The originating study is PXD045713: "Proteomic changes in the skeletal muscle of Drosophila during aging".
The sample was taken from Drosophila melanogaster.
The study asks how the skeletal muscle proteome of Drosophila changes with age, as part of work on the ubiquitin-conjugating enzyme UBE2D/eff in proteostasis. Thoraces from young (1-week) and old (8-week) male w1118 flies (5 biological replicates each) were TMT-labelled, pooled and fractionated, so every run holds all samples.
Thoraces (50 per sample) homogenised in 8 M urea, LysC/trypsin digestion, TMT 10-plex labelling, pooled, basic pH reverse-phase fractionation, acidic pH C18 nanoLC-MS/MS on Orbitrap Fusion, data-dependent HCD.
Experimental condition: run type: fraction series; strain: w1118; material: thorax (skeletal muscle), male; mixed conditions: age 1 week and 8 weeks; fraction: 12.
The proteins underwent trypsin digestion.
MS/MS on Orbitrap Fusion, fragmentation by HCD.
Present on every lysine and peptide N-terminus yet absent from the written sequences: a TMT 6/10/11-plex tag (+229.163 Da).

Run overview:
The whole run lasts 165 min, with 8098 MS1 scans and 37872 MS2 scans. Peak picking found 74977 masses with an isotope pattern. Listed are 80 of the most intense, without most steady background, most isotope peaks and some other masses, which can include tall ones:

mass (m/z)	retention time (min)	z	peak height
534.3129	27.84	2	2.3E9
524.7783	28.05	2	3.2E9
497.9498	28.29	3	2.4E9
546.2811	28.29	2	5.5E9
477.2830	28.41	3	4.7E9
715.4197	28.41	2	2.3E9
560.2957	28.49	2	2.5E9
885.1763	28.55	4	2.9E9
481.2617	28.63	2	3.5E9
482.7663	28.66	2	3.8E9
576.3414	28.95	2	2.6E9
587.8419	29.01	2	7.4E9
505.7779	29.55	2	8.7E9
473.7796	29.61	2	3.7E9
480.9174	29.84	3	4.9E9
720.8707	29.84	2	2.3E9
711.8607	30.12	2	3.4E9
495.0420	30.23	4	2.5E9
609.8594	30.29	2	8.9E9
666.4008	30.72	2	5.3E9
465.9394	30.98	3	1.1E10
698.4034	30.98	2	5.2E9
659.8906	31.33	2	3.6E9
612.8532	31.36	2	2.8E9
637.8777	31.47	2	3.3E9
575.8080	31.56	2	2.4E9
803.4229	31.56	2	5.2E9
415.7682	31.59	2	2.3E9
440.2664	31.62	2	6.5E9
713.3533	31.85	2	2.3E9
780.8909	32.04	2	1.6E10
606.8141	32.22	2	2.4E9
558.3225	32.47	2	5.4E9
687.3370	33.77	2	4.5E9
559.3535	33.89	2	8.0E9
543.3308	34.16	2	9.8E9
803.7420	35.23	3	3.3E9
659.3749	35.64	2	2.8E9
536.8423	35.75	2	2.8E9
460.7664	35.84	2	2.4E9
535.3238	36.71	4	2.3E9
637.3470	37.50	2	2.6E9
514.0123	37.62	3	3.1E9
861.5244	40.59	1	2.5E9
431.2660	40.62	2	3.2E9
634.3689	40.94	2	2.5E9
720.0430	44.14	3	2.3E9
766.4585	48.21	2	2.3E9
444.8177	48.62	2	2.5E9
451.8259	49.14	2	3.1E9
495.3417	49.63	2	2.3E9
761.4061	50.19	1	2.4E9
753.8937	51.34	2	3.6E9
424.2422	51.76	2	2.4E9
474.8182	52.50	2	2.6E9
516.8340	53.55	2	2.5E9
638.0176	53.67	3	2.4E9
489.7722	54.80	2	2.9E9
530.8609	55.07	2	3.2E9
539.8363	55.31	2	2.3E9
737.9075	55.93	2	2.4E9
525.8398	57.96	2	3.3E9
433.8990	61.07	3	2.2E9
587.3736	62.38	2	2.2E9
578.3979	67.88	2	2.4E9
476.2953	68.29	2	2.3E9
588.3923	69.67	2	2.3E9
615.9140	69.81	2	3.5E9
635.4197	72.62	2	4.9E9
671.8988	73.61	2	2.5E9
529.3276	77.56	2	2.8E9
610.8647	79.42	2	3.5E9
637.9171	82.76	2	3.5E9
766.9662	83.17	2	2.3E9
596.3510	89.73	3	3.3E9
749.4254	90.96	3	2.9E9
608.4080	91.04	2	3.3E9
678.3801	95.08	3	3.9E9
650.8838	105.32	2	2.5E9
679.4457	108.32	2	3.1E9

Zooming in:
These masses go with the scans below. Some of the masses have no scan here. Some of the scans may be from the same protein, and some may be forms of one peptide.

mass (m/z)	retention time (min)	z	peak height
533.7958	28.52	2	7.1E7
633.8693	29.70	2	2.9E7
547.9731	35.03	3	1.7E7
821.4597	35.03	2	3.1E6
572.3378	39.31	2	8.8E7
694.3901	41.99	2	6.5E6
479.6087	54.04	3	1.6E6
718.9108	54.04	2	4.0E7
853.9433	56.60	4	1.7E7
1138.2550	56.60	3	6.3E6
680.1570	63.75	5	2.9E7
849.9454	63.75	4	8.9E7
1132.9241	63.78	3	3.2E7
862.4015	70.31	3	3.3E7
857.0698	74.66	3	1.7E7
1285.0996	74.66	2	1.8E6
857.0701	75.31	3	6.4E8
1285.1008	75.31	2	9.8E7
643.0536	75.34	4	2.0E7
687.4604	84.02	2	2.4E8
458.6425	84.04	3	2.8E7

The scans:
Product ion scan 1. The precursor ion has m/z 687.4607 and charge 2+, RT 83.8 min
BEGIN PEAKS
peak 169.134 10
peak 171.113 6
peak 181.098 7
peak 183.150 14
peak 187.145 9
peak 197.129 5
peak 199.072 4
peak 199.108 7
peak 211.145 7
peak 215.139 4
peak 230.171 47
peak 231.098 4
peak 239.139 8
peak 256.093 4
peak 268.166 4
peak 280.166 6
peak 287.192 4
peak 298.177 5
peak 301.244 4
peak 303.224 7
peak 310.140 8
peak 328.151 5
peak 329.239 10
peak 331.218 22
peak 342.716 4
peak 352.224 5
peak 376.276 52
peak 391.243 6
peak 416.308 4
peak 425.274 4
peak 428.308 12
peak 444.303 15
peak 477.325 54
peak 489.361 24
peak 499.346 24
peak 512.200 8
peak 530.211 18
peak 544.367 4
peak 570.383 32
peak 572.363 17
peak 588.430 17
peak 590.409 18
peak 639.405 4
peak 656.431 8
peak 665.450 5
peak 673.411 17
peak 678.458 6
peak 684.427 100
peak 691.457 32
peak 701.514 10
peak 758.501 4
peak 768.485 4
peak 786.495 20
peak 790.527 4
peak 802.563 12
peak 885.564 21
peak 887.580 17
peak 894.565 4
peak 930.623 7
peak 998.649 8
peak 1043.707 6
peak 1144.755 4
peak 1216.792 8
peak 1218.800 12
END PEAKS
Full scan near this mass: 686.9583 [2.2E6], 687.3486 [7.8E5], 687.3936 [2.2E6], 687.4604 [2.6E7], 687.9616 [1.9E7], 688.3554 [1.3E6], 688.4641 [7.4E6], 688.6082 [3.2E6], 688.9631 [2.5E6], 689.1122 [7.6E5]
Fragment assignments: 230.171 is tag ion; 303.224 is a1; 331.218 is b1; 376.276 is y1; 416.308 is a2; 444.303 is b2; 489.361 is y2; 544.367 is a3; 572.363 is b3; 588.430 is y3; 673.411 is b4; 678.458 is precursor-H2O(2+); 701.514 is y4; 758.501 is a5; 768.485 is b5-H2O; 786.495 is b5; 802.563 is y5; 885.564 is b6; 930.623 is y6; 998.649 is b7; 1043.707 is y7
Proposed peptide: TLQTLVIK
Match probability: 99%
Protein: MIP06286p (C1C535)

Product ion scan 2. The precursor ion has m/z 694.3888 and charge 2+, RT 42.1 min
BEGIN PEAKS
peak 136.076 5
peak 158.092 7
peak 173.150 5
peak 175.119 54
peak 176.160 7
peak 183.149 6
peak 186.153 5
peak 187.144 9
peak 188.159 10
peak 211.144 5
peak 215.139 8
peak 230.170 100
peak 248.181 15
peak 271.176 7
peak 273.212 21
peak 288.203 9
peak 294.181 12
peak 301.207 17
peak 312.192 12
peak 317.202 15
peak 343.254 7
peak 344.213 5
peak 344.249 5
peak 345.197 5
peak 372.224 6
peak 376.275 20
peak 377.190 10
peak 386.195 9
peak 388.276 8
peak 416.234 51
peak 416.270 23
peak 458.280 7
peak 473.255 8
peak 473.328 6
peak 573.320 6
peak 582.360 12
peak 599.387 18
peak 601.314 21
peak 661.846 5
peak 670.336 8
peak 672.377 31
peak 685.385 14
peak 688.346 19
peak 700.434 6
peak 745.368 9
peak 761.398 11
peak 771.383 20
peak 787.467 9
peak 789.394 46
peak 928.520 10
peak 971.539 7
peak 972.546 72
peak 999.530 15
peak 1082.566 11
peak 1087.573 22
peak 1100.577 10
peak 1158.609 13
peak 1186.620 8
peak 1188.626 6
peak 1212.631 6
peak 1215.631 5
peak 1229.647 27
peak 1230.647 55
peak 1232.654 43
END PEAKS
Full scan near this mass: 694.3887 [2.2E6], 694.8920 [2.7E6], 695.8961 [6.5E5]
Fragment assignments: 158.092 is y1-NH3; 175.119 is y1; 183.149 is internal PL-CO; 187.144 is internal LT-CO; 211.144 is internal PL; 215.139 is internal LT; 230.170 is tag ion; 271.176 is y2-NH3; 273.212 is a1; 288.203 is y2; 294.181 is internal TPL-H2O; 301.207 is b1; 312.192 is internal TPL; 372.224 is y3-NH3; 416.234 is b2; 473.255 is b3; 573.320 is a4; 582.360 is y5-NH3; 599.387 is y5; 601.314 is b4; 670.336 is b5-H2O; 685.385 is precursor-H2O(2+); 688.346 is b5; 700.434 is y6; 761.398 is a6; 771.383 is b6-H2O; 787.467 is y7; 789.394 is b6; 971.539 is a8; 972.546 is y9; 999.530 is b8; 1082.566 is b9-H2O; 1087.573 is y10; 1100.577 is b9
Proposed peptide: ADGQSTPLTIR
Match probability: 99%
Protein: Protein sevenless (sev, P13368)

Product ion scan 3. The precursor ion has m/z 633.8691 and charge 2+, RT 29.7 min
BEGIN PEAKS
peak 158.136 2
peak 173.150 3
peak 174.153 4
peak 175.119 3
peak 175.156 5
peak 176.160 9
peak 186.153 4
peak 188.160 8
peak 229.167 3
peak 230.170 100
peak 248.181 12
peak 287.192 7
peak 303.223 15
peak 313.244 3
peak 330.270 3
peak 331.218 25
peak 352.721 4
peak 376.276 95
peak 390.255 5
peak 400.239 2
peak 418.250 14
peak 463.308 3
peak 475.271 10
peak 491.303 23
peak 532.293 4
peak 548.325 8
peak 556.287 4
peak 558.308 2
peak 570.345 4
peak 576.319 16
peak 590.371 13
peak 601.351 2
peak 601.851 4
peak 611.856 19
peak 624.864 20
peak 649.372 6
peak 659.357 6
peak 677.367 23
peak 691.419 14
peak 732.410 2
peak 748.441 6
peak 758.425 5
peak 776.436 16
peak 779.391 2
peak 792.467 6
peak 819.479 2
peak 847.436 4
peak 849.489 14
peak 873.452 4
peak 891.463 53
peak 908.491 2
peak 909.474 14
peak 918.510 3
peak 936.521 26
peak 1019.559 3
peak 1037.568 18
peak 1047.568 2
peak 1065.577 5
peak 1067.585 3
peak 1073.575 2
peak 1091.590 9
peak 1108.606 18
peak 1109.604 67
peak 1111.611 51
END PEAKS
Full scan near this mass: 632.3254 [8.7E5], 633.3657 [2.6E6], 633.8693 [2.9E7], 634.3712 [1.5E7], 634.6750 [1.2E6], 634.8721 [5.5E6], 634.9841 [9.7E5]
Fragment assignments: 230.170 is tag ion; 303.223 is a1; 331.218 is b1; 376.276 is y1; 390.255 is a2; 400.239 is b2-H2O; 418.250 is b2; 475.271 is b3; 491.303 is y2; 548.325 is a4; 558.308 is b4-H2O; 576.319 is b4; 590.371 is y3; 624.864 is precursor-H2O(2+); 649.372 is a5; 659.357 is b5-H2O; 677.367 is b5; 691.419 is y4; 748.441 is a6; 758.425 is b6-H2O; 776.436 is b6; 792.467 is y5; 849.489 is y6; 873.452 is b7-H2O; 891.463 is b7; 918.510 is y7-H2O; 936.521 is y7
Proposed peptide: TSGTTVDK
Match probability: 99%
Protein: MIP06286p (C1C535)

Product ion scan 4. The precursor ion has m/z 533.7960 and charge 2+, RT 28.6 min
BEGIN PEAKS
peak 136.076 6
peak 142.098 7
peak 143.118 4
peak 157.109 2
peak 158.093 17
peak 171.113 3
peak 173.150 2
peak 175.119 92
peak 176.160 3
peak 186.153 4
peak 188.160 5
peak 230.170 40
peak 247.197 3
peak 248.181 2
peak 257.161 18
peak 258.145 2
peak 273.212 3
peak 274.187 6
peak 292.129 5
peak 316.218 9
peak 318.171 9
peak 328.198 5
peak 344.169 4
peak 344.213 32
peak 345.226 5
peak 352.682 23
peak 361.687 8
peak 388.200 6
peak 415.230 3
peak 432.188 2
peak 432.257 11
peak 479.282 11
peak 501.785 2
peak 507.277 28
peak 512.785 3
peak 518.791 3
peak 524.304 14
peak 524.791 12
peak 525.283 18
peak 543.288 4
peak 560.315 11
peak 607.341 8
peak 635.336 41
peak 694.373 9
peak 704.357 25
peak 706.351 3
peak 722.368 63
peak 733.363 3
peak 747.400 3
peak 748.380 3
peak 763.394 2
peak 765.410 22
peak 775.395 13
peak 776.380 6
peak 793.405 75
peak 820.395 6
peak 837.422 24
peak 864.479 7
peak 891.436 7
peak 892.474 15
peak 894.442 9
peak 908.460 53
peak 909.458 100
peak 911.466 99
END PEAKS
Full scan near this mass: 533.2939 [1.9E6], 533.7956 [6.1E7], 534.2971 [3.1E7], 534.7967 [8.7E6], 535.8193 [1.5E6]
Fragment assignments: 136.076 is immonium Y; 143.118 is internal AV-CO; 157.109 is y1-H2O; 158.093 is y1-NH3; 171.113 is internal AV; 175.119 is y1; 230.170 is tag ion; 257.161 is y2-NH3; 258.145 is internal SAV; 274.187 is y2; 292.129 is internal YQ; 316.218 is a1; 328.198 is y3-NH3; 344.213 is b1; 345.226 is y3; 415.230 is y4-NH3; 432.257 is y4; 479.282 is a2; 507.277 is b2; 524.791 is precursor-H2O(2+); 525.283 is precursor-NH3(2+); 543.288 is y5-NH3; 560.315 is y5; 607.341 is a3; 635.336 is b3; 694.373 is a4; 704.357 is b4-H2O; 706.351 is y6-NH3; 722.368 is b4; 765.410 is a5; 775.395 is b5-H2O; 776.380 is b5-NH3; 793.405 is b5; 864.479 is a6; 892.474 is b6
Proposed peptide: NYQSAVR
Match probability: 99%
Protein: V-type proton ATPase subunit D 2 (Vha36-3, Q9NEF6)

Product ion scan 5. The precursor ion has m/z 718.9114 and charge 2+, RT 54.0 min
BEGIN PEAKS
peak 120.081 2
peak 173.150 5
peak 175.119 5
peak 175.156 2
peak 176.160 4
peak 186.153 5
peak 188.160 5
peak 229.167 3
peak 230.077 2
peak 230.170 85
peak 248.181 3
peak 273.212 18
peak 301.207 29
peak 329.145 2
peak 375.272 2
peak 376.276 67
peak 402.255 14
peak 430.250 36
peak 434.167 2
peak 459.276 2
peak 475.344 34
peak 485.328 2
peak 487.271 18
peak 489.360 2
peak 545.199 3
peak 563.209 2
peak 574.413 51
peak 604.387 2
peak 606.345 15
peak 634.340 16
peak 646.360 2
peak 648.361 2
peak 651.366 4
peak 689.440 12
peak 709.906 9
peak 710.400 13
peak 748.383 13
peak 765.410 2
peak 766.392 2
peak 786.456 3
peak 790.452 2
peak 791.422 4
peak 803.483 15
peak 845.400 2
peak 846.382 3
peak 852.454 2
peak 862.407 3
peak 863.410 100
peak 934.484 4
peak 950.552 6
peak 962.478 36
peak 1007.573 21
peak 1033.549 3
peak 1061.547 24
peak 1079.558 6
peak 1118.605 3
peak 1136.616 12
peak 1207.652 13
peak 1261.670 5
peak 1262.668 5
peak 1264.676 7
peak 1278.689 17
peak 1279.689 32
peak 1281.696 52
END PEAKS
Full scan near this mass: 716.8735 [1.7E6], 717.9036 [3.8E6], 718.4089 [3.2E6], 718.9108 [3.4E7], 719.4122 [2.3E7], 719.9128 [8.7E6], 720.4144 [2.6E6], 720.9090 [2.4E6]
Fragment assignments: 120.081 is immonium F; 230.077 is internal ND; 230.170 is tag ion; 273.212 is a1; 301.207 is b1; 329.145 is internal NDV; 376.276 is y1; 402.255 is a2; 430.250 is b2; 434.167 is internal GFND; 459.276 is a3; 475.344 is y2; 487.271 is b3; 574.413 is y3; 606.345 is a4; 634.340 is b4; 689.440 is y4; 709.906 is precursor-H2O(2+); 710.400 is precursor-NH3(2+); 748.383 is b5; 786.456 is y5-NH3; 803.483 is y5; 845.400 is b6-H2O; 846.382 is b6-NH3; 863.410 is b6; 934.484 is a7; 950.552 is y6; 962.478 is b7; 1007.573 is y7; 1033.549 is a8; 1061.547 is b8; 1118.605 is y8-H2O; 1136.616 is y8
Proposed peptide: AEGFNDVVK
Match probability: 99%
Protein: Glutamyl-tRNA(Gln) amidotransferase subunit A, mitochondrial (GatA, Q9VE09)

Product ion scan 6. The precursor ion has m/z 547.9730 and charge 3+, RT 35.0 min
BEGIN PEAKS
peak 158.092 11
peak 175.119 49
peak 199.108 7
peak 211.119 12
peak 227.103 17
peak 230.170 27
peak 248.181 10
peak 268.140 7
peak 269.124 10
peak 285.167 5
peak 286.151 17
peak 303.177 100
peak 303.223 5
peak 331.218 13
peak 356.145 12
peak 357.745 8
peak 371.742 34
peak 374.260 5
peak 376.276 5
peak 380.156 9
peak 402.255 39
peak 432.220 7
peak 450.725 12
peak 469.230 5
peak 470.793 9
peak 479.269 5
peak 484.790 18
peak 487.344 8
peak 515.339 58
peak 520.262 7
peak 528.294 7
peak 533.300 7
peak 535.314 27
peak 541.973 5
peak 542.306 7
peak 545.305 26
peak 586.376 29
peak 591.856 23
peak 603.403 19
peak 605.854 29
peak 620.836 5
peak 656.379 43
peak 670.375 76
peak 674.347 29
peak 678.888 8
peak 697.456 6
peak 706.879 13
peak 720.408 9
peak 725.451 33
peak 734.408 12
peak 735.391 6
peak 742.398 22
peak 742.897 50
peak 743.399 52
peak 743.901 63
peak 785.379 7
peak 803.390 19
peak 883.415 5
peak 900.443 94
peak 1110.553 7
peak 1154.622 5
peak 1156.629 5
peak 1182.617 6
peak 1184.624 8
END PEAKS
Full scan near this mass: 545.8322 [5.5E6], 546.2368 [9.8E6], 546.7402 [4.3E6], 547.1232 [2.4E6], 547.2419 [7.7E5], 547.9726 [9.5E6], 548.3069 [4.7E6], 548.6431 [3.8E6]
Fragment assignments: 158.092 is y1-NH3; 175.119 is y1; 199.108 is internal PE-CO; 227.103 is internal PE; 230.170 is tag ion; 285.167 is y2-H2O; 286.151 is y2-NH3; 303.177 is y2; 303.223 is a1; 331.218 is b1; 356.145 is internal PEE; 371.742 is b5(2+); 374.260 is a2; 402.255 is b2; 432.220 is y3; 450.725 is y7(2+); 469.230 is internal PEEL; 484.790 is b7(2+); 487.344 is a3; 515.339 is b3; 520.262 is y8-NH3(2+); 541.973 is precursor-H2O(3+); 542.306 is precursor-NH3(3+); 545.305 is y4; 586.376 is b4; 605.854 is b9(2+); 620.836 is y10(2+); 670.375 is b10(2+); 674.347 is y5; 725.451 is b5-NH3; 734.408 is b11(2+); 785.379 is y6-H2O; 803.390 is y6; 883.415 is y7-NH3; 900.443 is y7; 1110.553 is y9-NH3
Proposed peptide: TALARPEELEQR
Match probability: 99%
Protein: NADH dehydrogenase [ubiquinone] iron-sulfur protein 4, mitochondrial (ND-18, Q9VWI0)

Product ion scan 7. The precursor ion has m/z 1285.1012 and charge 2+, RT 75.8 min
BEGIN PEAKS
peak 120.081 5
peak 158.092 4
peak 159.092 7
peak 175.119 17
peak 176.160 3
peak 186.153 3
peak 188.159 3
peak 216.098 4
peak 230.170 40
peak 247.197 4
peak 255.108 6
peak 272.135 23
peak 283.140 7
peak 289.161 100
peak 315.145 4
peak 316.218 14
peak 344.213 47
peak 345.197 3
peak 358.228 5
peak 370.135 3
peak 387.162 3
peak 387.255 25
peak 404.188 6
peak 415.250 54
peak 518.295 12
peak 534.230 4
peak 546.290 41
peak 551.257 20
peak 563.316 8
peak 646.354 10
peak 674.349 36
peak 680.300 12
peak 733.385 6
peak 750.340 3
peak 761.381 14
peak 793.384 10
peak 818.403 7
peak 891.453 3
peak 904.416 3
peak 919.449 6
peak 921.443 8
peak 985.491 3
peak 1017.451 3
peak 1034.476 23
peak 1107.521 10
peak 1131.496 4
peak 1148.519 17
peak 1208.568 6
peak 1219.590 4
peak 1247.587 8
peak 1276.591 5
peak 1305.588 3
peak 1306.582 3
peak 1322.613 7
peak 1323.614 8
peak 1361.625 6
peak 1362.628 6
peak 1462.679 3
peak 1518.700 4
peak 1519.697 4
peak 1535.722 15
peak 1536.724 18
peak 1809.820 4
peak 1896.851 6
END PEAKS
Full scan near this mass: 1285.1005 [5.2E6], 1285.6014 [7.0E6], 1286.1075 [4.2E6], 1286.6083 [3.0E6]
Fragment assignments: 120.081 is immonium F; 158.092 is y1-NH3; 159.092 is immonium W; 175.119 is y1; 216.098 is internal QS; 230.170 is tag ion; 272.135 is y2-NH3; 289.161 is y2; 315.145 is internal WQ; 316.218 is a1; 344.213 is b1; 387.162 is y3-NH3; 387.255 is a2; 404.188 is y3; 415.250 is b2; 518.295 is a3; 534.230 is y4-NH3; 546.290 is b3; 551.257 is y4; 646.354 is a4; 674.349 is b4; 680.300 is y5; 733.385 is a5; 761.381 is b5; 793.384 is y6; 818.403 is b6; 891.453 is a7; 904.416 is y7-NH3; 919.449 is b7; 921.443 is y7; 1017.451 is b8-NH3; 1034.476 is b8; 1107.521 is y8; 1131.496 is b9-NH3; 1148.519 is b9; 1208.568 is y9; 1219.590 is a10; 1247.587 is b10; 1276.591 is precursor-NH3(2+); 1305.588 is y10-NH3; 1306.582 is y10-NH3 13C; 1322.613 is y10; 1323.614 is y10 13C; 1361.625 is b11; 1362.628 is b11 13C; 1462.679 is b12; 1518.700 is y12-NH3; 1519.697 is y12-NH3 13C; 1535.722 is y12; 1536.724 is y12 13C
Proposed peptide: NAMQSGTDNVNTWQIEFDNR
Match probability: 99%
Protein: NADH dehydrogenase [ubiquinone] iron-sulfur protein 4, mitochondrial (ND-18, Q9VWI0)

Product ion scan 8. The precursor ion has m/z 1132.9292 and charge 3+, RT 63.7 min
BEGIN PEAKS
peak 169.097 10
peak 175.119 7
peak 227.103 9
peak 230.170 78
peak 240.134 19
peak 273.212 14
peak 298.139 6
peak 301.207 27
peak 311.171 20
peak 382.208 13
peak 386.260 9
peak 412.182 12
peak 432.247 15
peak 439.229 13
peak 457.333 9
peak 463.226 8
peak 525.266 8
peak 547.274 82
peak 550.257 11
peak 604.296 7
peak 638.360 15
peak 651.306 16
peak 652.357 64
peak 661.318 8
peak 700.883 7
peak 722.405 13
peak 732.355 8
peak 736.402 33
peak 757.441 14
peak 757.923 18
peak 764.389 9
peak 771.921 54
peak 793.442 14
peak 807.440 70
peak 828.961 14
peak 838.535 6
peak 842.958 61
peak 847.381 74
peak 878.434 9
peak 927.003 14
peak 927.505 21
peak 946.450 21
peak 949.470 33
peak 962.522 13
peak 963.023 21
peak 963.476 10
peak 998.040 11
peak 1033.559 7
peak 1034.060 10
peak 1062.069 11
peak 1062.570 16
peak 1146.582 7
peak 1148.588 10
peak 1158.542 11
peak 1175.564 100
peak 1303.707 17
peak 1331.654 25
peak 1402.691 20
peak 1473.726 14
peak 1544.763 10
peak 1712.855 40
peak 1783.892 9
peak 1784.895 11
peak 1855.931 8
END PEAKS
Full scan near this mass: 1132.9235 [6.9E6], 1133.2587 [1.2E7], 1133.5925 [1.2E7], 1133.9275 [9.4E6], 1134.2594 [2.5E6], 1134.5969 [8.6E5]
Fragment assignments: 169.097 is internal PA; 175.119 is y1; 227.103 is internal PE; 230.170 is tag ion; 240.134 is internal PAA; 273.212 is a1; 298.139 is internal PEA; 301.207 is b1; 311.171 is internal PAAA; 382.208 is internal PAAAA; 412.182 is internal PEAN; 432.247 is b2; 439.229 is internal PAAAAG; 457.333 is internal VK; 463.226 is y5; 525.266 is internal PEANI; 547.274 is b3; 550.257 is y6; 604.296 is b4; 651.306 is y7; 652.357 is b9(2+); 661.318 is b5; 700.883 is b10(2+); 732.355 is b6; 736.402 is b11(2+); 764.389 is y8; 771.921 is b12(2+); 807.440 is b13(2+); 842.958 is b14(2+); 847.381 is b7; 878.434 is y9; 927.003 is b16(2+); 927.505 is b16(2+) 13C; 946.450 is b8; 949.470 is y10; 962.522 is b17(2+); 963.023 is b17(2+) 13C; 998.040 is b18(2+); 1033.559 is b19(2+); 1034.060 is b19(2+) 13C; 1062.069 is b20(2+); 1062.570 is b20(2+) 13C; 1158.542 is y12-NH3; 1175.564 is y12; 1303.707 is b9; 1331.654 is y14; 1402.691 is y15; 1473.726 is y16; 1544.763 is y17; 1712.855 is y19; 1783.892 is y20; 1784.895 is y20 13C
Proposed peptide: AMDGGADVKPAAAAPAAAAGVPEANITSGGSSR
Match probability: 99%
Protein: Fatty acid synthase (FASN1, B7Z001)

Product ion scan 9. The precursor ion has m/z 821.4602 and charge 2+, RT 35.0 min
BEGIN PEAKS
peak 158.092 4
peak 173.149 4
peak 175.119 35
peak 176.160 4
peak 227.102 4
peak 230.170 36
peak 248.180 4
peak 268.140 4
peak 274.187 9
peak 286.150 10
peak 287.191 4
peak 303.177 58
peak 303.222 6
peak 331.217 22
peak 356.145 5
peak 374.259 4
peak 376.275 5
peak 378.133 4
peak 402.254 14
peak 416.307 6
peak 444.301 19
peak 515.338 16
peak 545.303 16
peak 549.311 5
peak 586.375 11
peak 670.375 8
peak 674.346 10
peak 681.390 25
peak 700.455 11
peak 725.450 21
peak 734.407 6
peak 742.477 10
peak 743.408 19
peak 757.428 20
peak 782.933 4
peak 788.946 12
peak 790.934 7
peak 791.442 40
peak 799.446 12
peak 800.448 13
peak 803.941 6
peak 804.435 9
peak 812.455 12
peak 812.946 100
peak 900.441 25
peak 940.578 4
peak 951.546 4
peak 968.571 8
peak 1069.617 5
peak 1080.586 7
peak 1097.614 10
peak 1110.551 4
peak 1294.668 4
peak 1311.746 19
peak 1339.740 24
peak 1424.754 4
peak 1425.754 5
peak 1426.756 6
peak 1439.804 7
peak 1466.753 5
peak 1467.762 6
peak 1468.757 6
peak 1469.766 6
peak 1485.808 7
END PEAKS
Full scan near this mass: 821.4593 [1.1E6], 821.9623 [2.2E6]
The same neutral mass as scan 6, in a different charge state and at about the same time. Recurring here: scan 6's b4, b10(2+), b11(2+), y1, y2, y4, y5 and y7.
Fragment assignments: 158.092 is y1-NH3; 175.119 is y1; 227.102 is internal PE; 230.170 is tag ion; 286.150 is y2-NH3; 303.177 is y2; 303.222 is a1; 331.217 is b1; 356.145 is internal PEE; 374.259 is a2; 402.254 is b2; 515.338 is b3; 545.303 is y4; 549.311 is b8(2+); 586.375 is b4; 670.375 is b10(2+); 674.346 is y5; 725.450 is b5-NH3; 734.407 is b11(2+); 742.477 is b5; 812.455 is precursor-H2O(2+); 812.946 is precursor-NH3(2+); 900.441 is y7; 940.578 is a7; 951.546 is b7-NH3; 968.571 is b7; 1069.617 is a8; 1080.586 is b8-NH3; 1097.614 is b8; 1110.551 is y9-NH3; 1294.668 is y11-NH3; 1311.746 is a10; 1339.740 is b10
Proposed peptide: TALARPEELEQR
Match probability: 99%
Protein: NADH dehydrogenase [ubiquinone] iron-sulfur protein 4, mitochondrial (ND-18, Q9VWI0)

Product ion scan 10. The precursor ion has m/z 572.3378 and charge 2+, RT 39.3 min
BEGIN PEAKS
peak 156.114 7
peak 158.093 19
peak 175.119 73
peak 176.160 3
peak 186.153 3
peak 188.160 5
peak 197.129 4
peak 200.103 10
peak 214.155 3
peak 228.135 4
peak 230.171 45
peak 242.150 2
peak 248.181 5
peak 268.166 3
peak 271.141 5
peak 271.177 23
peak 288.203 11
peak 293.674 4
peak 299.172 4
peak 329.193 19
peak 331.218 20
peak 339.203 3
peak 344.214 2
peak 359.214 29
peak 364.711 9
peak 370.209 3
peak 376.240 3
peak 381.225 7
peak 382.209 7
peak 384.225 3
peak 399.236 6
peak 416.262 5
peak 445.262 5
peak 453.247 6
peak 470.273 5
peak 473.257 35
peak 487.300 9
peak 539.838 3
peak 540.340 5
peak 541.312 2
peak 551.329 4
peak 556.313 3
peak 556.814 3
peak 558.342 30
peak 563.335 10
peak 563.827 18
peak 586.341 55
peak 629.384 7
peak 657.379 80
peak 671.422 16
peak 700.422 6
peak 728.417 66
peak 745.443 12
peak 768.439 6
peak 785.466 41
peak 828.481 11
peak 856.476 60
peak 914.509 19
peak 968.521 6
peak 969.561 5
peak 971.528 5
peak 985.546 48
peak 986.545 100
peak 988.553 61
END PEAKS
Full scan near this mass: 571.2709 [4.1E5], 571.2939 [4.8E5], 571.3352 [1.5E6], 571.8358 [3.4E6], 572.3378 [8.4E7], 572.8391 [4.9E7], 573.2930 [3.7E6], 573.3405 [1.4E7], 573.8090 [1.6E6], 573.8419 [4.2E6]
Fragment assignments: 158.093 is y1-NH3; 175.119 is y1; 200.103 is internal AQ; 214.155 is internal QI-CO; 228.135 is internal NL; 230.171 is tag ion; 242.150 is internal QI; 271.141 is internal AAQ; 271.177 is y2-NH3; 288.203 is y2; 299.172 is internal NLA; 331.218 is a1; 359.214 is b1; 370.209 is internal NLAA; 384.225 is internal LAAQ; 399.236 is y3-NH3; 416.262 is y3; 445.262 is a2; 470.273 is y4-NH3; 473.257 is b2; 487.300 is y4; 541.312 is y5-NH3; 558.342 is y5; 563.335 is precursor-H2O(2+); 563.827 is precursor-NH3(2+); 586.341 is b3; 629.384 is a4; 657.379 is b4; 671.422 is y6; 700.422 is a5; 728.417 is b5; 768.439 is y7-NH3; 785.466 is y7; 828.481 is a6; 856.476 is b6; 969.561 is b7
Proposed peptide: ENLAAQIR
Match probability: 99%
Protein: pyridoxal 5'-phosphate synthase (Dmel\CG15343, Q9W3G8)

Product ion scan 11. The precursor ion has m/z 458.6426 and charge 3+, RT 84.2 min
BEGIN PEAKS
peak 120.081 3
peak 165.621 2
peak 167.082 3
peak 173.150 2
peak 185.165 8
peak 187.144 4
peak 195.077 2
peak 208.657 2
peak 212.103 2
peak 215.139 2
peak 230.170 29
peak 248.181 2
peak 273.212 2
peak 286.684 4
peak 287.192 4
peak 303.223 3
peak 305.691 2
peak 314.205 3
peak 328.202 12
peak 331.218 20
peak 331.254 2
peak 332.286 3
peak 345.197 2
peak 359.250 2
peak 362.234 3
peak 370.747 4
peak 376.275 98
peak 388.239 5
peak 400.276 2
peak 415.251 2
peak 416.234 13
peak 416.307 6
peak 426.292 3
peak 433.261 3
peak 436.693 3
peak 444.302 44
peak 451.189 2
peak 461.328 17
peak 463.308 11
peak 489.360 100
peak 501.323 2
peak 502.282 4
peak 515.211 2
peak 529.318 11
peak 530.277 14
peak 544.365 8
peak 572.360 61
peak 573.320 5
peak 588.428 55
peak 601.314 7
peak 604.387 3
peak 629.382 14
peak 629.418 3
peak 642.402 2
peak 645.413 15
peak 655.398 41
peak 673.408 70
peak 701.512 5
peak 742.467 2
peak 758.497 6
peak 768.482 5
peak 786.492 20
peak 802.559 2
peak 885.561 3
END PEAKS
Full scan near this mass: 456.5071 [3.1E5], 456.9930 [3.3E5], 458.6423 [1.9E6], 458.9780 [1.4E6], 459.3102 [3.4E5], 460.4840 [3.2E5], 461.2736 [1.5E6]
Same neutral mass as scan 1, at another charge and at about the same time. Recurring here: that scan's b4, b5, b6, y1, y2, y3, y4 and y5.
Fragment assignments: 187.144 is internal TL-CO; 215.139 is internal TL; 230.170 is tag ion; 303.223 is a1; 314.205 is internal TLV; 331.218 is b1; 359.250 is y1-NH3; 376.275 is y1; 416.307 is a2; 426.292 is b2-H2O; 444.302 is b2; 489.360 is y2; 544.365 is a3; 572.360 is b3; 588.428 is y3; 645.413 is a4; 655.398 is b4-H2O; 673.408 is b4; 701.512 is y4; 758.497 is a5; 768.482 is b5-H2O; 786.492 is b5; 802.559 is y5; 885.561 is b6
Proposed peptide: TLQTLVIK
Match probability: 99%
Protein: MIP06286p (C1C535)

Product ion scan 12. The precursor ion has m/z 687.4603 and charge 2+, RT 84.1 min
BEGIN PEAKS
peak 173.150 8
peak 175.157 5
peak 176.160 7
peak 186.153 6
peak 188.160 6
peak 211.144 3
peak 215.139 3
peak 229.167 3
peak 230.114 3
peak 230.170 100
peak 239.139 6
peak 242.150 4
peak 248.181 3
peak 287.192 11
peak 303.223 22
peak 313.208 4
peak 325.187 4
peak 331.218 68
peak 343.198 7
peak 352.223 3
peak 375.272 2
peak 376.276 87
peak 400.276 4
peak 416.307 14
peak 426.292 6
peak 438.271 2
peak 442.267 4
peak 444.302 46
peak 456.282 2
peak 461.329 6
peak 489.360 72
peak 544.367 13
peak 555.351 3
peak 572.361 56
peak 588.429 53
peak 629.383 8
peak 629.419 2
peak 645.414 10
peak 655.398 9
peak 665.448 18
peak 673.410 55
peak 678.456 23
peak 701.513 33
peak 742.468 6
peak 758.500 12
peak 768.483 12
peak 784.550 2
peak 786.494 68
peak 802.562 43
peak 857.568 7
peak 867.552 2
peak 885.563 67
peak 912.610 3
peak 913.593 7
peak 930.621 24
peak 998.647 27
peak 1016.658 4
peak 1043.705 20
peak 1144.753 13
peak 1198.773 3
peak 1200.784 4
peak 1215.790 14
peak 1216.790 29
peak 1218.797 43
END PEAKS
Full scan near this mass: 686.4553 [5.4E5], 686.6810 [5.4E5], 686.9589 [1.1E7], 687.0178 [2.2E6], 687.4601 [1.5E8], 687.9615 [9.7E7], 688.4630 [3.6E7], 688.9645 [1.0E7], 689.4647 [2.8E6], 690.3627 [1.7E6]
Same neutral mass as scan 11, at another charge and at about the same time. Shared peaks include that scan's b4, b5, b6, y1, y2, y3, y4 and y5.
Fragment assignments: 215.139 is internal TL; 230.114 is internal QT; 230.170 is tag ion; 242.150 is internal LQ; 303.223 is a1; 325.187 is internal LQT-H2O; 331.218 is b1; 343.198 is internal LQT; 376.276 is y1; 416.307 is a2; 426.292 is b2-H2O; 442.267 is internal QTLV; 444.302 is b2; 456.282 is internal LQTL; 489.360 is y2; 544.367 is a3; 572.361 is b3; 588.429 is y3; 645.414 is a4; 655.398 is b4-H2O; 673.410 is b4; 678.456 is precursor-H2O(2+); 701.513 is y4; 758.500 is a5; 768.483 is b5-H2O; 784.550 is y5-H2O; 786.494 is b5; 802.562 is y5; 857.568 is a6; 867.552 is b6-H2O; 885.563 is b6; 912.610 is y6-H2O; 913.593 is y6-NH3; 930.621 is y6; 998.647 is b7; 1043.705 is y7
Proposed peptide: TLQTLVIK
Match probability: 99%
Protein: MIP06286p (C1C535)

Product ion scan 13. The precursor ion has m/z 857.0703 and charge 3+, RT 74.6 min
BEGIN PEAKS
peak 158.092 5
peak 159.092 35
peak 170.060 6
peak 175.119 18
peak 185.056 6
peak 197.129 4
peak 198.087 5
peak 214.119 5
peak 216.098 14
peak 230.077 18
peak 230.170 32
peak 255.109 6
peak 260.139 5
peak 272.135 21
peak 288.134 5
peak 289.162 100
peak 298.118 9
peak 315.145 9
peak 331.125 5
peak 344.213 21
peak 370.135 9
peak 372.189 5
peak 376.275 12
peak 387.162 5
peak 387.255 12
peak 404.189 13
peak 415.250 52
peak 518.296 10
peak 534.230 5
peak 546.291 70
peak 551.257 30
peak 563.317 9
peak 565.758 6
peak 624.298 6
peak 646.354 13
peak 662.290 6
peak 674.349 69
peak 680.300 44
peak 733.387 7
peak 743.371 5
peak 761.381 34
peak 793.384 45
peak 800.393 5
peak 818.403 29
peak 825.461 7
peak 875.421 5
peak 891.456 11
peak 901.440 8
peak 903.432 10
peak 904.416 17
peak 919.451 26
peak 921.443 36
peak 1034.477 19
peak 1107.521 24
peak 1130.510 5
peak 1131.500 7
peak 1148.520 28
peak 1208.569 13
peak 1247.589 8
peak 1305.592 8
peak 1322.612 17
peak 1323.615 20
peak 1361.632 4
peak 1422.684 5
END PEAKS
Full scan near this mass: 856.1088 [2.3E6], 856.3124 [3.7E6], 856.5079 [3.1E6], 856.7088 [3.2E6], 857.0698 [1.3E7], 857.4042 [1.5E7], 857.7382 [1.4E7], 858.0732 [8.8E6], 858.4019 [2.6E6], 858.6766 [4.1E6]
Same neutral mass as scan 7, in a different charge state. Recurring here: scan 7's y3, y4, y5, y6, y7, y8, y9 and y10.
Fragment assignments: 158.092 is y1-NH3; 159.092 is immonium W; 175.119 is y1; 198.087 is internal QS-H2O; 214.119 is internal NV; 216.098 is internal QS; 230.077 is internal DN; 230.170 is tag ion; 260.139 is internal TW-CO; 272.135 is y2-NH3; 288.134 is internal TW; 289.162 is y2; 315.145 is internal WQ; 331.125 is internal TDN; 344.213 is b1; 387.162 is y3-NH3; 387.255 is a2; 404.189 is y3; 415.250 is b2; 518.296 is a3; 534.230 is y4-NH3; 546.291 is b3; 551.257 is y4; 646.354 is a4; 662.290 is y5-H2O; 674.349 is b4; 680.300 is y5; 733.387 is a5; 743.371 is b5-H2O; 761.381 is b5; 793.384 is y6; 800.393 is b6-H2O; 818.403 is b6; 891.456 is a7; 901.440 is b7-H2O; 903.432 is y7-H2O; 904.416 is y7-NH3; 919.451 is b7; 921.443 is y7; 1034.477 is b8; 1107.521 is y8; 1130.510 is b9-H2O; 1131.500 is b9-NH3; 1148.520 is b9; 1208.569 is y9; 1247.589 is b10; 1305.592 is y10-NH3; 1322.612 is y10; 1323.615 is y10 13C; 1361.632 is b11
Proposed peptide: NAMQSGTDNVNTWQIEFDNR
Match probability: 99%
Protein: NADH dehydrogenase [ubiquinone] iron-sulfur protein 4, mitochondrial (ND-18, Q9VWI0)

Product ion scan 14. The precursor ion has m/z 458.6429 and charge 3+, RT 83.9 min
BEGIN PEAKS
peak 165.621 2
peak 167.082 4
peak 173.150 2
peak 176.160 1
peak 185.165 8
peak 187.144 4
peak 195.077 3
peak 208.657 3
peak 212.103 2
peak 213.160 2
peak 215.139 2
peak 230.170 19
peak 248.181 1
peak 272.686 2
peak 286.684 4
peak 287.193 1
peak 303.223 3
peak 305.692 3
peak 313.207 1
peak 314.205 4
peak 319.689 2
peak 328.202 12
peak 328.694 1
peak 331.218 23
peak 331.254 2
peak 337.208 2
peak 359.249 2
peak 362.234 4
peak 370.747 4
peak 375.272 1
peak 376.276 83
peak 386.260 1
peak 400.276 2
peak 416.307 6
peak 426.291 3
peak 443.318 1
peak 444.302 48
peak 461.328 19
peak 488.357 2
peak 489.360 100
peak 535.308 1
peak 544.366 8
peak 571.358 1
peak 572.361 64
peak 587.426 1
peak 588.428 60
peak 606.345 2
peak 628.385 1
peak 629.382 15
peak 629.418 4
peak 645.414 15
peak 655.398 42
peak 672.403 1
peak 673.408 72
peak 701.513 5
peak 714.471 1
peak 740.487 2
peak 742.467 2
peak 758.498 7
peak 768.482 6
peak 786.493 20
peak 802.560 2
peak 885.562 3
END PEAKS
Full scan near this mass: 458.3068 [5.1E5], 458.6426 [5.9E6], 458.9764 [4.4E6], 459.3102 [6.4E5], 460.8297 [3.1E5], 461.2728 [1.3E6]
Same neutral mass as scan 1, in a different charge state and at about the same time. Shared peaks include that scan's b4, b5, b6, y1, y2, y3, y4 and y5.
Fragment assignments: 185.165 is internal LV-CO; 187.144 is internal TL-CO; 213.160 is internal LV; 215.139 is internal TL; 230.170 is tag ion; 303.223 is a1; 314.205 is internal TLV; 331.218 is b1; 359.249 is y1-NH3; 376.276 is y1; 416.307 is a2; 426.291 is b2-H2O; 444.302 is b2; 489.360 is y2; 544.366 is a3; 572.361 is b3; 588.428 is y3; 645.414 is a4; 655.398 is b4-H2O; 673.408 is b4; 701.513 is y4; 758.498 is a5; 768.482 is b5-H2O; 786.493 is b5; 802.560 is y5; 885.562 is b6
Proposed peptide: TLQTLVIK
Match probability: 99%
Protein: MIP06286p (C1C535)

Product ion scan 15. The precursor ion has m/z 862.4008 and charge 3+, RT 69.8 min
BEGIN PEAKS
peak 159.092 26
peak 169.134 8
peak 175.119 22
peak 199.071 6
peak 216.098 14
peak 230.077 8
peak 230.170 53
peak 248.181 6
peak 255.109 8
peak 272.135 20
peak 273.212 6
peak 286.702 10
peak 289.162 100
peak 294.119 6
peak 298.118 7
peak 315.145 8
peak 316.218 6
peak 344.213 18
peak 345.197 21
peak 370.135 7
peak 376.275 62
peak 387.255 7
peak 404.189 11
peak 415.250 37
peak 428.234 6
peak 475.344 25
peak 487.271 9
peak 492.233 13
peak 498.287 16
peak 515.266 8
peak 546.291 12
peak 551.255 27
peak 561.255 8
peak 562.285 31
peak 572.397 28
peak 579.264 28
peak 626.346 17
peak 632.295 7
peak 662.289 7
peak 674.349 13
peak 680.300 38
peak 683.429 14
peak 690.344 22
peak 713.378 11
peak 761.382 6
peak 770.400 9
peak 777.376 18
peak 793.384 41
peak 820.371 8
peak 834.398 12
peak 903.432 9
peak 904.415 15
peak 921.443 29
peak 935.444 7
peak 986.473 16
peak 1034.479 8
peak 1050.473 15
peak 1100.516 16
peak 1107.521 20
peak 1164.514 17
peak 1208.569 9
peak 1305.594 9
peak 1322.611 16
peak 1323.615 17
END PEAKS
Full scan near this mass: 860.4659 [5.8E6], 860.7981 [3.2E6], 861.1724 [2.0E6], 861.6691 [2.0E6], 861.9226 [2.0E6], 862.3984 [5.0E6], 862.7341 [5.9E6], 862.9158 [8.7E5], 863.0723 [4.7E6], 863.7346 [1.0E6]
Relative to scan 13, the neutral mass is about 15.99 Da heavier. Shared peaks include scan 13's y3, y4, y5, y6, y7, y8, y9 and y10. Moved by the same mass: scan 13's b3 to 562.285, b4 to 690.344, b5 to 777.376, b6 to 834.398, b7 to 935.444.
Fragment assignments: 159.092 is immonium W; 175.119 is y1; 216.098 is internal QS; 230.077 is internal DN; 230.170 is tag ion; 272.135 is y2-NH3; 289.162 is y2; 315.145 is internal WQ; 316.218 is a1; 344.213 is b1; 387.255 is a2; 404.189 is y3; 415.250 is b2; 498.287 is b3-CH4SO; 551.255 is y4; 562.285 is b3; 626.346 is b4-CH4SO; 662.289 is y5-H2O; 680.300 is y5; 690.344 is b4; 713.378 is b5-CH4SO; 770.400 is b6-CH4SO; 777.376 is b5; 793.384 is y6; 834.398 is b6; 903.432 is y7-H2O; 904.415 is y7-NH3; 921.443 is y7; 935.444 is b7; 986.473 is b8-CH4SO; 1050.473 is b8; 1100.516 is b9-CH4SO; 1107.521 is y8; 1164.514 is b9; 1208.569 is y9; 1305.594 is y10-NH3; 1322.611 is y10; 1323.615 is y10 13C
Proposed peptide: NAM[Oxidation]QSGTDNVNTWQIEFDNR
Match probability: 99%
Protein: NADH dehydrogenase [ubiquinone] iron-sulfur protein 4, mitochondrial (ND-18, Q9VWI0)

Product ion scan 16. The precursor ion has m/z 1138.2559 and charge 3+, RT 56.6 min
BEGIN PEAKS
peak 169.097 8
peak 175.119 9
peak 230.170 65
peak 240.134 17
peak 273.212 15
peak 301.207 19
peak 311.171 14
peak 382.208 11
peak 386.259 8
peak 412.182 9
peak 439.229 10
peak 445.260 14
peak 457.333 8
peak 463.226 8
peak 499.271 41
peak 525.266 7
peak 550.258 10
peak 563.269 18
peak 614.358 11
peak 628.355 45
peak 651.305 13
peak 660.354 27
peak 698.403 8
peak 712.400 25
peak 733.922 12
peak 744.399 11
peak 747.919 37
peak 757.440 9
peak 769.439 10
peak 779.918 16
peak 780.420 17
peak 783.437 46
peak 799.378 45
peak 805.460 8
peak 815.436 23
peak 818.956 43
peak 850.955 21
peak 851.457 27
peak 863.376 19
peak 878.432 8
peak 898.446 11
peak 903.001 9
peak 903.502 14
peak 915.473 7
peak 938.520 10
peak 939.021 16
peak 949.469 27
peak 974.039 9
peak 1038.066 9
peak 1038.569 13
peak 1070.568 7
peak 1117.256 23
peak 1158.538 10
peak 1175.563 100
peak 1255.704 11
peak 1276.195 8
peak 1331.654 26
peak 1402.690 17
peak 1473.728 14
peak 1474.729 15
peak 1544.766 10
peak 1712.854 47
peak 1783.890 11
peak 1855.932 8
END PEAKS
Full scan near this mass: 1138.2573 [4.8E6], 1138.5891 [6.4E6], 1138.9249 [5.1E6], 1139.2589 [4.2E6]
Against scan 8, the neutral mass is about 15.98 Da heavier. The peaks in common include scan 8's y10, y12, y14, y15, y16, y17, y19 and y20. Moved by the same mass, divided by the ion's charge: scan 8's b7 to 863.376, b9(2+) to 660.354, b11(2+) to 744.399, b12(2+) to 779.918, b13(2+) to 815.436.
Fragment assignments: 169.097 is internal PA; 175.119 is y1; 230.170 is tag ion; 240.134 is internal PAA; 273.212 is a1; 301.207 is b1; 311.171 is internal PAAA; 382.208 is internal PAAAA; 412.182 is internal PEAN; 439.229 is internal PAAAAG; 457.333 is internal VK; 463.226 is y5; 499.271 is b3-CH4SO; 525.266 is internal PEANI; 550.258 is y6; 563.269 is b3; 651.305 is y7; 660.354 is b9(2+); 744.399 is b11(2+); 779.918 is b12(2+); 780.420 is b12(2+) 13C; 799.378 is b7-CH4SO; 815.436 is b13(2+); 850.955 is b14(2+); 851.457 is b14(2+) 13C; 863.376 is b7; 878.432 is y9; 898.446 is b8-CH4SO; 949.469 is y10; 1158.538 is y12-NH3; 1175.563 is y12; 1255.704 is b9-CH4SO; 1331.654 is y14; 1402.690 is y15; 1473.728 is y16; 1474.729 is y16 13C; 1544.766 is y17; 1712.854 is y19; 1783.890 is y20
Proposed peptide: AM[Oxidation]DGGADVKPAAAAPAAAAGVPEANITSGGSSR
Match probability: 99%
Protein: Fatty acid synthase (FASN1, B7Z001)

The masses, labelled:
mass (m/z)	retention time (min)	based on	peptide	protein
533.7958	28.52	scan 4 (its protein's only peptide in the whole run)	NYQSAVR	Vha36-3 (rests on one peptide)
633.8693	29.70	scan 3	TSGTTVDK	MIP06286p (C1C535)
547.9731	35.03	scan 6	TALARPEELEQR	ND-18
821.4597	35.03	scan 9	TALARPEELEQR	ND-18
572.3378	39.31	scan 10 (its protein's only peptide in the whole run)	ENLAAQIR	pyridoxal 5'-phosphate synthase (Q9W3G8) (rests on one peptide)
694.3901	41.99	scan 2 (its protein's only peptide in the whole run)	ADGQSTPLTIR	sev (rests on one peptide)
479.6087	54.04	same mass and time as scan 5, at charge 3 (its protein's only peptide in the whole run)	AEGFNDVVK	GatA (rests on one peptide)
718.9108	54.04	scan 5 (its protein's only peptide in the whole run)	AEGFNDVVK	GatA (rests on one peptide)
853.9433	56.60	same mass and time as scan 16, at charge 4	AM[Oxidation]DGGADVKPAAAAPAAAAGVPEANITSGGSSR	FASN1
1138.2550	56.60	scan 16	AM[Oxidation]DGGADVKPAAAAPAAAAGVPEANITSGGSSR	FASN1
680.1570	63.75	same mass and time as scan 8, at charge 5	AMDGGADVKPAAAAPAAAAGVPEANITSGGSSR	FASN1
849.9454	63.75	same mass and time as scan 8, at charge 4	AMDGGADVKPAAAAPAAAAGVPEANITSGGSSR	FASN1
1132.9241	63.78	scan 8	AMDGGADVKPAAAAPAAAAGVPEANITSGGSSR	FASN1
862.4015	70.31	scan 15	NAM[Oxidation]QSGTDNVNTWQIEFDNR	ND-18
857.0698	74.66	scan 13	NAMQSGTDNVNTWQIEFDNR	ND-18
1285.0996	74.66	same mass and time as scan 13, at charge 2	NAMQSGTDNVNTWQIEFDNR	ND-18
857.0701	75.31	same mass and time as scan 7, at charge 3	NAMQSGTDNVNTWQIEFDNR	ND-18
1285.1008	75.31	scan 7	NAMQSGTDNVNTWQIEFDNR	ND-18
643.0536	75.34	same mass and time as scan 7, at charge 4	NAMQSGTDNVNTWQIEFDNR	ND-18
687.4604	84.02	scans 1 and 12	TLQTLVIK	MIP06286p (C1C535)
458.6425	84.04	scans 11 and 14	TLQTLVIK	MIP06286p (C1C535)

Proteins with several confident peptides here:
- Scans 1, 3, 11, 12 and 14: 2 peptides of MIP06286p (C1C535). These scans cover residues 80-87 and 107-114 of its 122 residues.
- Scans 6, 7, 9, 13 and 15: 2 peptides of NADH dehydrogenase [ubiquinone] iron-sulfur protein 4, mitochondrial (ND-18, Q9VWI0). These scans cover residues 42-53 and 92-111 of its 183 residues.